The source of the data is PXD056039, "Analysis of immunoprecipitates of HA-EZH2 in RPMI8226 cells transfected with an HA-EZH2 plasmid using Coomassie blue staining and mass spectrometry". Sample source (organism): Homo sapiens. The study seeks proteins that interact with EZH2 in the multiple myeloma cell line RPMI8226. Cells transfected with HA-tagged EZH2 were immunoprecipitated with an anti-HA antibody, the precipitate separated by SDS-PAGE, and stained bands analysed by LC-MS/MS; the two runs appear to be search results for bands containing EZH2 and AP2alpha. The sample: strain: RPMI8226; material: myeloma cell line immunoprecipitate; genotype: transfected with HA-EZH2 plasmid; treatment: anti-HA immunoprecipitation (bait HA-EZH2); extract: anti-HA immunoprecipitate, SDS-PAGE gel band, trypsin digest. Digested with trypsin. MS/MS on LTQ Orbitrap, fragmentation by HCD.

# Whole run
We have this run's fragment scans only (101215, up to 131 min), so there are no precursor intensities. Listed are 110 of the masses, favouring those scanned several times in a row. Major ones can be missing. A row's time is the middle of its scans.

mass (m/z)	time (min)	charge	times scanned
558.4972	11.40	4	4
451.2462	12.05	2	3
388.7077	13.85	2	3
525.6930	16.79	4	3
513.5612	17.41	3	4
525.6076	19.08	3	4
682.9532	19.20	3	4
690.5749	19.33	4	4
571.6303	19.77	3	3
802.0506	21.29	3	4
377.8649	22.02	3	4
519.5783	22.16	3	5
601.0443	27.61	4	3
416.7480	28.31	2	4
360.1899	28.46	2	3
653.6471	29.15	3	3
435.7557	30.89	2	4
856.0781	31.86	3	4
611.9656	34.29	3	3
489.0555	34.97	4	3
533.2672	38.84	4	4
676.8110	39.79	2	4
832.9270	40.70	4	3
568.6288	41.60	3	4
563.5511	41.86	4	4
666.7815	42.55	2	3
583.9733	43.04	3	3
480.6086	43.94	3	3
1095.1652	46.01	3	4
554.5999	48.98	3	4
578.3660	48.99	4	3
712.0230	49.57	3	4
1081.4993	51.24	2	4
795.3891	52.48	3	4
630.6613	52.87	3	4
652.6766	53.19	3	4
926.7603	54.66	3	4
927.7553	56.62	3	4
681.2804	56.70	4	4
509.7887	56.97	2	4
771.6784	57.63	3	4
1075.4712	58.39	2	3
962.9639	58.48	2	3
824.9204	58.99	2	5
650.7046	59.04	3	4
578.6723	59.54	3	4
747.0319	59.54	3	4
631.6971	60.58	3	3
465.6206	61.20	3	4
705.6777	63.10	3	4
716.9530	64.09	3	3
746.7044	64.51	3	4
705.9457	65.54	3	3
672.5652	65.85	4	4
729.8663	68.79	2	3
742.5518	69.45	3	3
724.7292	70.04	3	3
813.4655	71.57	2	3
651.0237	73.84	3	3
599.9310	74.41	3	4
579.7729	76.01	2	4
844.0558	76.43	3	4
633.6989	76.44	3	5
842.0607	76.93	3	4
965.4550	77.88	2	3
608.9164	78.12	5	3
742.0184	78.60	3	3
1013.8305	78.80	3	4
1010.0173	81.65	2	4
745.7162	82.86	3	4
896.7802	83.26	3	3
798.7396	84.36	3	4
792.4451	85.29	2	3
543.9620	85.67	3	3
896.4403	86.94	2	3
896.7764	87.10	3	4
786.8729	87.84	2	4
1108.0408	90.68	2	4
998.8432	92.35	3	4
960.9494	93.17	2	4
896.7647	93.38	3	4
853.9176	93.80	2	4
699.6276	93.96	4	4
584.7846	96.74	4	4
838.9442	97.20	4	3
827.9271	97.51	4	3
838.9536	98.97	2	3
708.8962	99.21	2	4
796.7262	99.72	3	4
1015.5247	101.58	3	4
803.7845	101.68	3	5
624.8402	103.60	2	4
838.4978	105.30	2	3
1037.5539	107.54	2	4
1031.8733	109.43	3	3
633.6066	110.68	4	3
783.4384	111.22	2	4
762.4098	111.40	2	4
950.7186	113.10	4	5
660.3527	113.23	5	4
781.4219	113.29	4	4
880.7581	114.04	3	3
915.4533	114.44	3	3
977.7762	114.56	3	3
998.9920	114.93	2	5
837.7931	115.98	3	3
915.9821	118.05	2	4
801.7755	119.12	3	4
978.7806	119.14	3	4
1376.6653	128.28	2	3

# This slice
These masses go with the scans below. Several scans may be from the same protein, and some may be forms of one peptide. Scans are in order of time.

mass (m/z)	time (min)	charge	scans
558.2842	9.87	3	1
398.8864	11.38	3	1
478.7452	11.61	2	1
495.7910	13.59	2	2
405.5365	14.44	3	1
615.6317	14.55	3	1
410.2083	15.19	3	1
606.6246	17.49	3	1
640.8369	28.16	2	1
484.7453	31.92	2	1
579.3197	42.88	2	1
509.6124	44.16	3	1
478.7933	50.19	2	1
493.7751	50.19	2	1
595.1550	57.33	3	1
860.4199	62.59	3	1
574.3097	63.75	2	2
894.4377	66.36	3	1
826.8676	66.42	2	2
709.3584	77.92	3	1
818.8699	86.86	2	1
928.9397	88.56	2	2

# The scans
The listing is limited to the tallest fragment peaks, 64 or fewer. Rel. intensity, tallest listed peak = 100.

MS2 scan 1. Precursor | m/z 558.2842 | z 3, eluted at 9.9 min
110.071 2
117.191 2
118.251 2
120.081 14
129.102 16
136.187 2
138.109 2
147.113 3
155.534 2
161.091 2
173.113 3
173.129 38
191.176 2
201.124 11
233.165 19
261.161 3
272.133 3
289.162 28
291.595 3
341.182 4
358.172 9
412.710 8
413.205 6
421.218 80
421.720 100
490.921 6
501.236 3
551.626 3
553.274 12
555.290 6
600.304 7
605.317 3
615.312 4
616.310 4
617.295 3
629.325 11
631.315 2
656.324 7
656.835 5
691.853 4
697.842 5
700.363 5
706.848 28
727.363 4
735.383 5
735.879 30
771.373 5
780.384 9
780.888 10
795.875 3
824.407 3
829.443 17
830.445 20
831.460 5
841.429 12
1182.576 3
Putative peptide: LFTSDSSTTKENSKK
Chance of being right: 99%
Protein: Cell division cycle protein 27 homolog (CDC27, P30260)
Explained peaks: 120.081 imm F, 129.102 y1-H2O+, 138.109 y2++, 147.113 y1+, 173.113 y3-NH3++, 233.165 a2+, 261.161 b2+, 555.290 y10++, 656.324 y12++, 697.842 y13-H2O++, 706.848 y13++, 771.373 y14-H2O++, 780.384 y14++, 780.888 y14++ M+1

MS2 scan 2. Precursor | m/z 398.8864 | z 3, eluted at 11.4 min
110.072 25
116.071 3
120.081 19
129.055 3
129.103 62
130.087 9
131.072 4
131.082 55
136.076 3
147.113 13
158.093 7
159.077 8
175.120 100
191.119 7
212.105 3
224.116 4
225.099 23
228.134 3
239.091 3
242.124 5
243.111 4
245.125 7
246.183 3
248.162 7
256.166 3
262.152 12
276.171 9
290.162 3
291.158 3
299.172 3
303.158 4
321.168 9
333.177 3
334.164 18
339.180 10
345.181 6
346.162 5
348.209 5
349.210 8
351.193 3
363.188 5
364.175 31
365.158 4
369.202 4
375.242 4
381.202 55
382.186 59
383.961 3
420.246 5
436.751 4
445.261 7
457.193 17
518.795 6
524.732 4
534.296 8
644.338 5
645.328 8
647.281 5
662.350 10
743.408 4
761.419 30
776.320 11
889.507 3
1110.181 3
Putative peptide: SAFKVQNATTK
Chance of being right: 99%
Protein: Melanoma-associated antigen D1 (MAGED1, Q9Y5V3)
Explained peaks: 116.071 y2-NH3++, 120.081 imm F, 129.103 y1-H2O+, 130.087 y1-NH3+, 131.082 a2+, 147.113 y1+, 159.077 b2+, 248.162 y2+, 349.210 y3+, 375.242 internal-FKV, 420.246 y4+, 436.751 y8-NH3++, 445.261 y8++, 518.795 y9++, 534.296 y5+, 644.338 b6-NH3+, 645.328 y6-NH3+, 662.350 y6+, 743.408 y7-H2O+, 761.419 y7+, 889.507 y8+

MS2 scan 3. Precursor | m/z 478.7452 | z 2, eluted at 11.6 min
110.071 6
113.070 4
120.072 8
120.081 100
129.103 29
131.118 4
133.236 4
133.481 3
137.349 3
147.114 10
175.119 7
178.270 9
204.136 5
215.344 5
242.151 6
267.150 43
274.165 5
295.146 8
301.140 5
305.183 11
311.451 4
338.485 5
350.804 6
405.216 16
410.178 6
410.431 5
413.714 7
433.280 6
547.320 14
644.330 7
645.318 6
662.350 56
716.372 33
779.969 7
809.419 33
Putative peptide: FFDNKTGK
Chance of being right: 99%
Protein: Striatin-3 (STRN3, Q13033)
Explained peaks: 120.081 imm F, 129.103 y1-H2O+, 147.114 y1+, 204.136 y2+, 267.150 a2+, 274.165 y5++, 295.146 b2+, 305.183 y3+, 405.216 y7++, 410.178 b3+, 433.280 y4+, 547.320 y5+, 645.318 y6-NH3+, 662.350 y6+, 809.419 y7+

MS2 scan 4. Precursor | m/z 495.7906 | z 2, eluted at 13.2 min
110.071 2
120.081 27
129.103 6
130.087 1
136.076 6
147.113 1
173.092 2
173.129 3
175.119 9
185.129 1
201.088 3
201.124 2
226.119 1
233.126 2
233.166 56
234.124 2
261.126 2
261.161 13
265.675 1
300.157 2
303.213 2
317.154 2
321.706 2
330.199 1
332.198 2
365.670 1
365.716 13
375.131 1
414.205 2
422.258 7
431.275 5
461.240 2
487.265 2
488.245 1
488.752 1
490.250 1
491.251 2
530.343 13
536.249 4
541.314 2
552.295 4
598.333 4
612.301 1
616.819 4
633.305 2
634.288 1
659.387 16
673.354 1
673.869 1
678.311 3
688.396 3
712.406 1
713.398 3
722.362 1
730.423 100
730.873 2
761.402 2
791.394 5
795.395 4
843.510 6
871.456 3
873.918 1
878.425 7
Putative peptide: FIAEVQKR
Chance of being right: 99%
Protein: Melanoma-associated antigen D1 (MAGED1, Q9Y5V3)
Explained peaks: 120.081 imm F, 173.092 internal-AE-CO, 175.119 y1+, 185.129 internal-IA, 201.088 internal-AE, 233.166 a2+, 261.161 b2+, 265.675 y4++, 300.157 internal-AEV, 303.213 y2+, 330.199 y5++, 332.198 b3+, 365.716 y6++, 422.258 y7++, 431.275 y3+, 461.240 b4+, 530.343 y4+, 659.387 y5+, 712.406 y6-H2O+, 713.398 y6-NH3+, 730.423 y6+, 843.510 y7+

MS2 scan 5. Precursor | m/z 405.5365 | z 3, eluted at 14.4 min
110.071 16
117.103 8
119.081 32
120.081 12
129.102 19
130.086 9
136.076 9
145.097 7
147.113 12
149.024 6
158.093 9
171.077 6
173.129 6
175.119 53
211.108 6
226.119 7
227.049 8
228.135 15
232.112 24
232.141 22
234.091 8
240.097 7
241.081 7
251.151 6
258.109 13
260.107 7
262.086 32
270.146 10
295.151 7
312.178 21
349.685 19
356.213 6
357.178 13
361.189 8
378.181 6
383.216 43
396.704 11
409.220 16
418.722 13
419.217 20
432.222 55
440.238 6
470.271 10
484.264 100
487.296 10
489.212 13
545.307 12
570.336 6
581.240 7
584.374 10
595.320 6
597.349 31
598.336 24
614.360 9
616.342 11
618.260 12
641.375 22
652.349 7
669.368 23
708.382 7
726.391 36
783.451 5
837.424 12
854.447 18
Putative peptide: TC(+57.02)VQEITAHR
Chance of being right: 99%
Protein: Striatin-3 (STRN3, Q13033) (or a close relative)
Explained peaks: 110.071 imm H, 158.093 y1-NH3+, 175.119 y1+, 228.135 internal-VQ, 232.112 internal-C(+57.02)V-CO, 234.091 a2+, 240.097 internal-QE-H2O, 258.109 internal-QE, 260.107 internal-C(+57.02)V, 262.086 b2+, 295.151 y2-NH3+, 312.178 y2+, 357.178 internal-VQE, 383.216 y3+, 418.722 y7-H2O++, 419.217 y7-NH3++, 484.264 y4+, 489.212 b4+, 597.349 y5+, 618.260 b5+, 708.382 y6-H2O+, 726.391 y6+, 837.424 y7-NH3+, 854.447 y7+

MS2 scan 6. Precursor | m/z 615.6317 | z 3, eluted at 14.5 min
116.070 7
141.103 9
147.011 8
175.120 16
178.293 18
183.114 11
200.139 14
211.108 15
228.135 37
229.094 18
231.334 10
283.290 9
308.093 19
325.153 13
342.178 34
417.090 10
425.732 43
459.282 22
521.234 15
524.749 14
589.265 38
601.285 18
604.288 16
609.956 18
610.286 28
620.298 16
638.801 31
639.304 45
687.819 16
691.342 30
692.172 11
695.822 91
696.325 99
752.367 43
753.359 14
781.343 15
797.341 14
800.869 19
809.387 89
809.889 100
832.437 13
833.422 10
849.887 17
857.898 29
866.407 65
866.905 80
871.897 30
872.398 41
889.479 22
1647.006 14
Putative peptide: INNLNVEENSSGDQRR
Chance of being right: 99%
Protein: Melanoma-associated antigen D1 (MAGED1, Q9Y5V3)
Explained peaks: 175.120 y1+, 200.139 a2+, 211.108 b2-NH3+, 228.135 b2+, 229.094 internal-NN, 325.153 b3-NH3+, 342.178 b3+, 459.282 y3+, 524.749 y9++, 589.265 y10++, 609.956 p-NH3+++, 610.286 p-NH3+++ M+1, 638.801 y11++, 639.304 y11++ M+1, 695.822 y12++, 696.325 y12++ M+1, 752.367 y13++, 800.869 y14-NH3++, 809.387 y14++, 809.889 y14++ M+1, 857.898 y15-NH3++, 866.407 y15++, 866.905 y15++ M+1

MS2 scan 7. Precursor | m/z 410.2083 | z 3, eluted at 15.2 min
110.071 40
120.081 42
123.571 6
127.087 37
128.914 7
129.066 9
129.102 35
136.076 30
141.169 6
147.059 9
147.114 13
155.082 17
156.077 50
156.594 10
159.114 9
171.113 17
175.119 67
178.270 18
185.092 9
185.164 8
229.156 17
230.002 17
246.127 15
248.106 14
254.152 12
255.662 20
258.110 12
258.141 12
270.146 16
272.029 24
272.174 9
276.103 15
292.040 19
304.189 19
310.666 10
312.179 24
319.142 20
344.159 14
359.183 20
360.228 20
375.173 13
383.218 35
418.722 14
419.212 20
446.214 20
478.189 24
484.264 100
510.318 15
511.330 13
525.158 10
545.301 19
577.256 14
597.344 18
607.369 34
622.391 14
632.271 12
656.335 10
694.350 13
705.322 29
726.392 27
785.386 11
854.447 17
Relative to scan 5, the neutral mass is about 14.02 Da heavier. The peaks in common include that scan's y1+, y2+, y3+, y4+, y5+, y6+ and y7+. Moved by the same mass: scan 5's b2+ to 276.103, b5+ to 632.271.
Putative peptide: TC(+71.04)VQEITAHR
Chance of being right: 70%
Protein: Striatin-3 (STRN3, Q13033) (or a close relative), if the peptide is right
Explained peaks: 110.071 imm H, 156.594 y2++, 175.119 y1+, 248.106 a2+, 276.103 b2+, 312.179 y2+, 375.173 b3+, 383.218 y3+, 418.722 y7-H2O++, 419.212 y7-NH3++, 484.264 y4+, 597.344 y5+, 632.271 b5+, 726.392 y6+, 854.447 y7+

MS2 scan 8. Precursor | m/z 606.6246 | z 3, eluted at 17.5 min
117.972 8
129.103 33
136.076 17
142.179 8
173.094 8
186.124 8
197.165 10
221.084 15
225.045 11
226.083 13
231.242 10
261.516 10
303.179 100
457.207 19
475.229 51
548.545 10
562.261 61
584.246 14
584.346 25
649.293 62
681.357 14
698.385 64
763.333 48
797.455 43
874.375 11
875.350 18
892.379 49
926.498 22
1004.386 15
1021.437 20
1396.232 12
Putative peptide: KIN(+0.98)NLNVEENSSGDQR
Chance of being right: 55%
Alternative assignments: KINN(+0.98)LNVEENSSGDQR, probability 40%
Protein: Melanoma-associated antigen D1 (MAGED1, Q9Y5V3)
Explained peaks for the first candidate: 303.179 y2+, 457.207 internal-N(+0.98)NLN, 475.229 y4+, 562.261 y5+, 584.346 b5+, 649.293 y6+, 681.357 b6-NH3+, 698.385 b6+, 763.333 y7+, 797.455 b7+, 874.375 y8-H2O+, 875.350 y8-NH3+, 892.379 y8+, 926.498 b8+

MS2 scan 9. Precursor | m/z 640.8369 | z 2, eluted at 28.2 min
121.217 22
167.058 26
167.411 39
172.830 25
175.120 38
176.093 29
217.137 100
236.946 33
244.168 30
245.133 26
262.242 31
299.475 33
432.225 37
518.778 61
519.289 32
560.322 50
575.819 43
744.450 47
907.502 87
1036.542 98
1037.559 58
Putative peptide: MLEYALKQER
Chance of being right: 99%
Protein: Striatin-3 (STRN3, Q13033) (or a close relative)
Explained peaks: 175.120 y1+, 217.137 a2+, 245.133 b2+, 432.225 y3+, 518.778 y8++, 560.322 y4+, 744.450 y6+, 907.502 y7+, 1036.542 y8+

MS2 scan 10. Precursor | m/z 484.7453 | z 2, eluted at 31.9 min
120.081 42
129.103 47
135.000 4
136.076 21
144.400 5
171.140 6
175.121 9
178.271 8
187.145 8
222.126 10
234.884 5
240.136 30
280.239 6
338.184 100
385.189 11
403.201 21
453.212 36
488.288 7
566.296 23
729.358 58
Putative peptide: (-17.03)-QKYLDYR
Chance of being right: 99%
Protein: Melanoma-associated antigen D1 (MAGED1, Q9Y5V3)
Explained peaks: 136.076 imm Y, 175.121 y1+, 222.126 b2-H2O+, 240.136 b2+, 338.184 y2+, 385.189 b3-H2O+, 403.201 b3+, 453.212 y3+, 566.296 y4+, 729.358 y5+

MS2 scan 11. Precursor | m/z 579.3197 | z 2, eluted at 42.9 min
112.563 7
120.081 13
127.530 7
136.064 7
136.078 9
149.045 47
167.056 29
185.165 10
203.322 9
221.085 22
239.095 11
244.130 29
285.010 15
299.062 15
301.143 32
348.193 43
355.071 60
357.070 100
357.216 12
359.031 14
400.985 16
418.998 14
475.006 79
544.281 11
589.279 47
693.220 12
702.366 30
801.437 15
Putative peptide: SGVIVLPC(+57.02)GAGK
Chance of being right: 90%
Protein: General transcription and DNA repair factor IIH helicase/translocase subunit XPB (ERCC3, P19447)
Explained peaks: 244.130 b3+, 357.216 b4+, 589.279 y6+, 702.366 y7+, 801.437 y8+

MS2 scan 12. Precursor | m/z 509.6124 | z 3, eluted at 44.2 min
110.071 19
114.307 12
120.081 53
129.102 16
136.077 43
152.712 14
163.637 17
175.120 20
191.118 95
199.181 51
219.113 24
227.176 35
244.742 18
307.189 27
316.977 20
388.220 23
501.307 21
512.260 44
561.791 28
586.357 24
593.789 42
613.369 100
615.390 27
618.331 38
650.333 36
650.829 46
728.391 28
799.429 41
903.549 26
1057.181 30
Putative peptide: ILLYTM(+15.99)NPNKFR with an M+1 precursor
Chance of being right: 90%
Protein: General transcription and DNA repair factor IIH helicase/translocase subunit XPB (ERCC3, P19447)
Explained peaks: 120.081 imm F, 136.077 imm Y, 175.120 y1+, 199.181 a2+, 227.176 b2+, 388.220 y6++, 512.260 y8++, 561.791 y9-CH4SO++, 586.357 b5-H2O+, 593.789 y9++, 618.331 y10-CH4SO++, 650.333 y10++, 650.829 y10++ M+1

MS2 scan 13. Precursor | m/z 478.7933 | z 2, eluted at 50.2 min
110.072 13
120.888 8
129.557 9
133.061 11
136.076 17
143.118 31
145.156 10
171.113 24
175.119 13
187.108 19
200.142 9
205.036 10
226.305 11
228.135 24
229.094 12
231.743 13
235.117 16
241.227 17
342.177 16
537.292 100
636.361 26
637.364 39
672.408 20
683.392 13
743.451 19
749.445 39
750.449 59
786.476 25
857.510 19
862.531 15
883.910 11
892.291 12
Putative peptide: VARVAWVR
Chance of being right: 70%
Protein: Malonyl-CoA-acyl carrier protein transacylase, mitochondrial (MCAT, Q8IVS2), if the peptide is right
Explained peaks: 143.118 a2+, 171.113 b2+, 175.119 y1+, 786.476 y6+, 857.510 y7+
Apparently also in the isolation window: LGGINNILVPHQR (3+), giving 228.135 b3+, 537.292 y4+, 636.361 y5+, 749.445 y6+, 862.531 y7+

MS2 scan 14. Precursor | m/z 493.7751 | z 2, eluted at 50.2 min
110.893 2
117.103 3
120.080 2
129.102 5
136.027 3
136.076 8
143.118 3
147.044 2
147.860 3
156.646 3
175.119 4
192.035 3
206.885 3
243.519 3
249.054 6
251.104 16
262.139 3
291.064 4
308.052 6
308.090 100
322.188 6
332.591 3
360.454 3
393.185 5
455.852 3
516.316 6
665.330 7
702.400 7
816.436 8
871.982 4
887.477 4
Putative peptide: VANWLVER
Chance of being right: 90%
Protein: Protein arginine N-methyltransferase 9 (PRMT9, Q6P2P2)
Explained peaks: 143.118 a2+, 175.119 y1+, 516.316 y4+, 702.400 y5+, 816.436 y6+, 887.477 y7+

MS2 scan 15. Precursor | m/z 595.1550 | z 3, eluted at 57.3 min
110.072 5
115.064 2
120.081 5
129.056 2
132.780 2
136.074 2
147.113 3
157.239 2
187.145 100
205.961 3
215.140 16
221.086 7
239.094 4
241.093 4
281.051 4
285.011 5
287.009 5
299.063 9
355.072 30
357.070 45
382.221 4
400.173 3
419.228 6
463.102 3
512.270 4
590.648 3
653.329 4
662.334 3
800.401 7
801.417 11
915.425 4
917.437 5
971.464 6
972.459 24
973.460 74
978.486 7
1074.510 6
Putative peptide: unidentified

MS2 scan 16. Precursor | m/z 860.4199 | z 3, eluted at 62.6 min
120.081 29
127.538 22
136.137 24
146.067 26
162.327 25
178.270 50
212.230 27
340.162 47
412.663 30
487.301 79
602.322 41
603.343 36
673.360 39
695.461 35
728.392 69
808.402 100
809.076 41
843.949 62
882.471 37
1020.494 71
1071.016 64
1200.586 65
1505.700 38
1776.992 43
Putative peptide: VGPNATYNFSQSLNANDLAN(+0.98)SRPK
Chance of being right: 90%
Protein: Melanoma-associated antigen D1 (MAGED1, Q9Y5V3)
Explained peaks: 120.081 imm F, 340.162 internal-GPNA, 487.301 y4+, 602.322 y5+, 673.360 y6+, 808.402 y15++, 1020.494 y18++, 1071.016 y19++, 1200.586 y11+

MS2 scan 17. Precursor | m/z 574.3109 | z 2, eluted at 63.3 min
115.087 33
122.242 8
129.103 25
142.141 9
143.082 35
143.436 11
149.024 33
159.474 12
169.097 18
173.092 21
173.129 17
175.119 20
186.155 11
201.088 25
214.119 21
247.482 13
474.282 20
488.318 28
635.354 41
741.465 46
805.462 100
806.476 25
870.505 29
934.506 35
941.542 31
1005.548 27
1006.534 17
Putative peptide: AAAEGLM(+15.99)SLLR
Chance of being right: 99%
Protein: Cell division cycle protein 27 homolog (CDC27, P30260)
Explained peaks: 115.087 a2+, 143.082 b2+, 173.092 internal-AE-CO, 175.119 y1+, 201.088 internal-AE, 214.119 b3+, 488.318 y4+, 635.354 y5+, 741.465 y7-CH4SO+, 805.462 y7+, 870.505 y8-CH4SO+, 934.506 y8+, 941.542 y9-CH4SO+, 1005.548 y9+

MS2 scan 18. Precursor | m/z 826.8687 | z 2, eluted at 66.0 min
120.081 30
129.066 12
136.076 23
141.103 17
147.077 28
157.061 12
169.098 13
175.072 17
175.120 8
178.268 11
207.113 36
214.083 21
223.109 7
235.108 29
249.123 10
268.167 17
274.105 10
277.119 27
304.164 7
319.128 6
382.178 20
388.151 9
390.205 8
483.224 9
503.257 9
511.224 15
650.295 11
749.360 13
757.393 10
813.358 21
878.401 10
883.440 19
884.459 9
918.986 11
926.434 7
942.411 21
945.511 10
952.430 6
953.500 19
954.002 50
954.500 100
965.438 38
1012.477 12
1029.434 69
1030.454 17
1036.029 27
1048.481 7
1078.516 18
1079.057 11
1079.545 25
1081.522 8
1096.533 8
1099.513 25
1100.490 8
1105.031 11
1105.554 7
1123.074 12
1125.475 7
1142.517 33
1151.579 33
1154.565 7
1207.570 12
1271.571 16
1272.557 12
Putative peptide: AYFELSEYM(+15.99)QAER
Chance of being right: 99%
Protein: Cell division cycle protein 27 homolog (CDC27, P30260)
Explained peaks: 120.081 imm F, 136.076 imm Y, 175.120 y1+, 207.113 a2+, 235.108 b2+, 304.164 y2+, 382.178 b3+, 390.205 internal-FEL, 483.224 a4+, 503.257 y4+, 511.224 b4+, 650.295 y5+, 749.360 y6-CH4SO+, 813.358 y6+, 878.401 y7-CH4SO+, 942.411 y7+, 965.438 y8-CH4SO+, 1029.434 y8+, 1078.516 y9-CH4SO+, 1142.517 y9+, 1207.570 y10-CH4SO+, 1271.571 y10+

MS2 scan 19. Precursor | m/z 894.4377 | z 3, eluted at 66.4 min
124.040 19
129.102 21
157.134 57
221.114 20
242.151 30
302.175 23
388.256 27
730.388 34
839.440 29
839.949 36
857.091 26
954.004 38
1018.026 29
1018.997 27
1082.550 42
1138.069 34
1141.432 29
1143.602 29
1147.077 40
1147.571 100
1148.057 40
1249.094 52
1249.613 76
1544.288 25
Putative peptide: LAGM(+15.99)EEEDLAFSTKEEQQQLLQK
Chance of being right: 90%
Protein: General transcription and DNA repair factor IIH helicase/translocase subunit XPB (ERCC3, P19447)
Explained peaks: 129.102 y1-H2O+, 157.134 a2+, 242.151 b3+, 388.256 y3+, 730.388 y12++, 839.440 y14++, 839.949 y14++ M+1, 1018.026 y17++, 1082.550 y18++, 1138.069 y19-H2O++, 1143.602 y9+, 1147.077 y19++, 1147.571 y19++ M+1, 1249.094 y21++

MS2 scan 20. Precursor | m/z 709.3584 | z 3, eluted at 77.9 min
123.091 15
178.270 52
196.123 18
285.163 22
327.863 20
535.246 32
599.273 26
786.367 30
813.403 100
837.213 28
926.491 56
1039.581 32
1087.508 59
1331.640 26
Putative peptide: LRNSEGEATELITETFTSK
Chance of being right: 60%
Protein: General transcription and DNA repair factor IIH helicase/translocase subunit XPB (ERCC3, P19447), if the peptide is right
Explained peaks: 535.246 b10-H2O++, 786.367 b7+, 813.403 y7+, 926.491 y8+, 1039.581 y9+, 1087.508 b10+

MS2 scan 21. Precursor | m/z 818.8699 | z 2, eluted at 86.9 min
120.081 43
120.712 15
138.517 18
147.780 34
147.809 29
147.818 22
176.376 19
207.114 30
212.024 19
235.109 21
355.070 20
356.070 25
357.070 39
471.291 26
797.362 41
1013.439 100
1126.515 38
Relative to scan 18, this peptide measures about 16.00 Da lighter. Shared peaks include that scan's b2+. Shifted by that mass: scan 18's y6+ to 797.362, y8+ to 1013.439, y9+ to 1126.515.
Putative peptide: AYFELSEYMQAER
Chance of being right: 90%
Protein: Cell division cycle protein 27 homolog (CDC27, P30260)
Explained peaks: 120.081 imm F, 207.114 a2+, 235.109 b2+, 797.362 y6+, 1013.439 y8+, 1126.515 y9+

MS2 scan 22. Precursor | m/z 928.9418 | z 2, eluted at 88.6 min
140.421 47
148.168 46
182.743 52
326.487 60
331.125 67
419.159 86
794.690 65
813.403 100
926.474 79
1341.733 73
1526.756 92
Putative peptide: NSEGEATELITETFTSK
Chance of being right: 60%
Protein: General transcription and DNA repair factor IIH helicase/translocase subunit XPB (ERCC3, P19447), if the peptide is right
Explained peaks: 331.125 b3+, 813.403 y7+, 926.474 y8+, 1526.756 y14+

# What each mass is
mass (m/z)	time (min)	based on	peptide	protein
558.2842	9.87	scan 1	LFTSDSSTTKENSKK	CDC27
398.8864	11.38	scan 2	SAFKVQNATTK	MAGED1
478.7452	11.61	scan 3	FFDNKTGK	STRN3
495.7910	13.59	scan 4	FIAEVQKR	MAGED1
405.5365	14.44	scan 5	TC(+57.02)VQEITAHR	STRN3 (or a close relative)
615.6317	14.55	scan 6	INNLNVEENSSGDQRR	MAGED1
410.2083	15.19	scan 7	TC(+71.04)VQEITAHR (uncertain)	STRN3 (or a close relative), if the peptide is right
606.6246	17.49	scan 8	KIN(+0.98)NLNVEENSSGDQR (site uncertain)	MAGED1
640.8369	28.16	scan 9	MLEYALKQER	STRN3 (or a close relative)
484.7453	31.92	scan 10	(-17.03)-QKYLDYR	MAGED1
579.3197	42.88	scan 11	SGVIVLPC(+57.02)GAGK	ERCC3
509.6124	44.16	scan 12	ILLYTM(+15.99)NPNKFR with an M+1 precursor	ERCC3
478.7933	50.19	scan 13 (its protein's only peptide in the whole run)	VARVAWVR (uncertain)	MCAT, if the peptide is right (rests on one peptide)
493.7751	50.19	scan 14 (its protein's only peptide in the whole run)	VANWLVER	PRMT9 (rests on one peptide)
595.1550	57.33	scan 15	unassigned	-
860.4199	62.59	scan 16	VGPNATYNFSQSLNANDLAN(+0.98)SRPK	MAGED1
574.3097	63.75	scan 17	AAAEGLM(+15.99)SLLR	CDC27
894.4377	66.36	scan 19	LAGM(+15.99)EEEDLAFSTKEEQQQLLQK	ERCC3
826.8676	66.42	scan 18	AYFELSEYM(+15.99)QAER	CDC27
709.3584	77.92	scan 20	LRNSEGEATELITETFTSK (uncertain)	ERCC3, if the peptide is right
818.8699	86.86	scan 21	AYFELSEYMQAER	CDC27
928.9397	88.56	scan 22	NSEGEATELITETFTSK (uncertain)	ERCC3, if the peptide is right

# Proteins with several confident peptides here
- Scans 1, 17, 18 and 21: 3 peptides of Cell division cycle protein 27 homolog (CDC27, P30260). These scans cover residues 381-395, 457-467 and 508-520 of its 824 residues.
- Scans 2, 4, 6, 8, 10 and 16: 6 peptides of Melanoma-associated antigen D1 (MAGED1, Q9Y5V3). These scans cover residues 76-86, 155-178, 251-267, 614-620 and 650-657 of its 778 residues.
- Scans 3, 5 and 9: 3 peptides of Striatin-3 (STRN3, Q13033). These scans cover residues 120-129, 707-714 and 756-765 of its 797 residues. 2 of the peptides could also come from a close relative. Scan 7 may belong here too.
- Scans 11, 12 and 19: 3 peptides of General transcription and DNA repair factor IIH helicase/translocase subunit XPB (ERCC3, P19447). These scans cover residues 335-346, 531-542 and 693-715 of its 782 residues. Scans 20 and 22 may belong here too.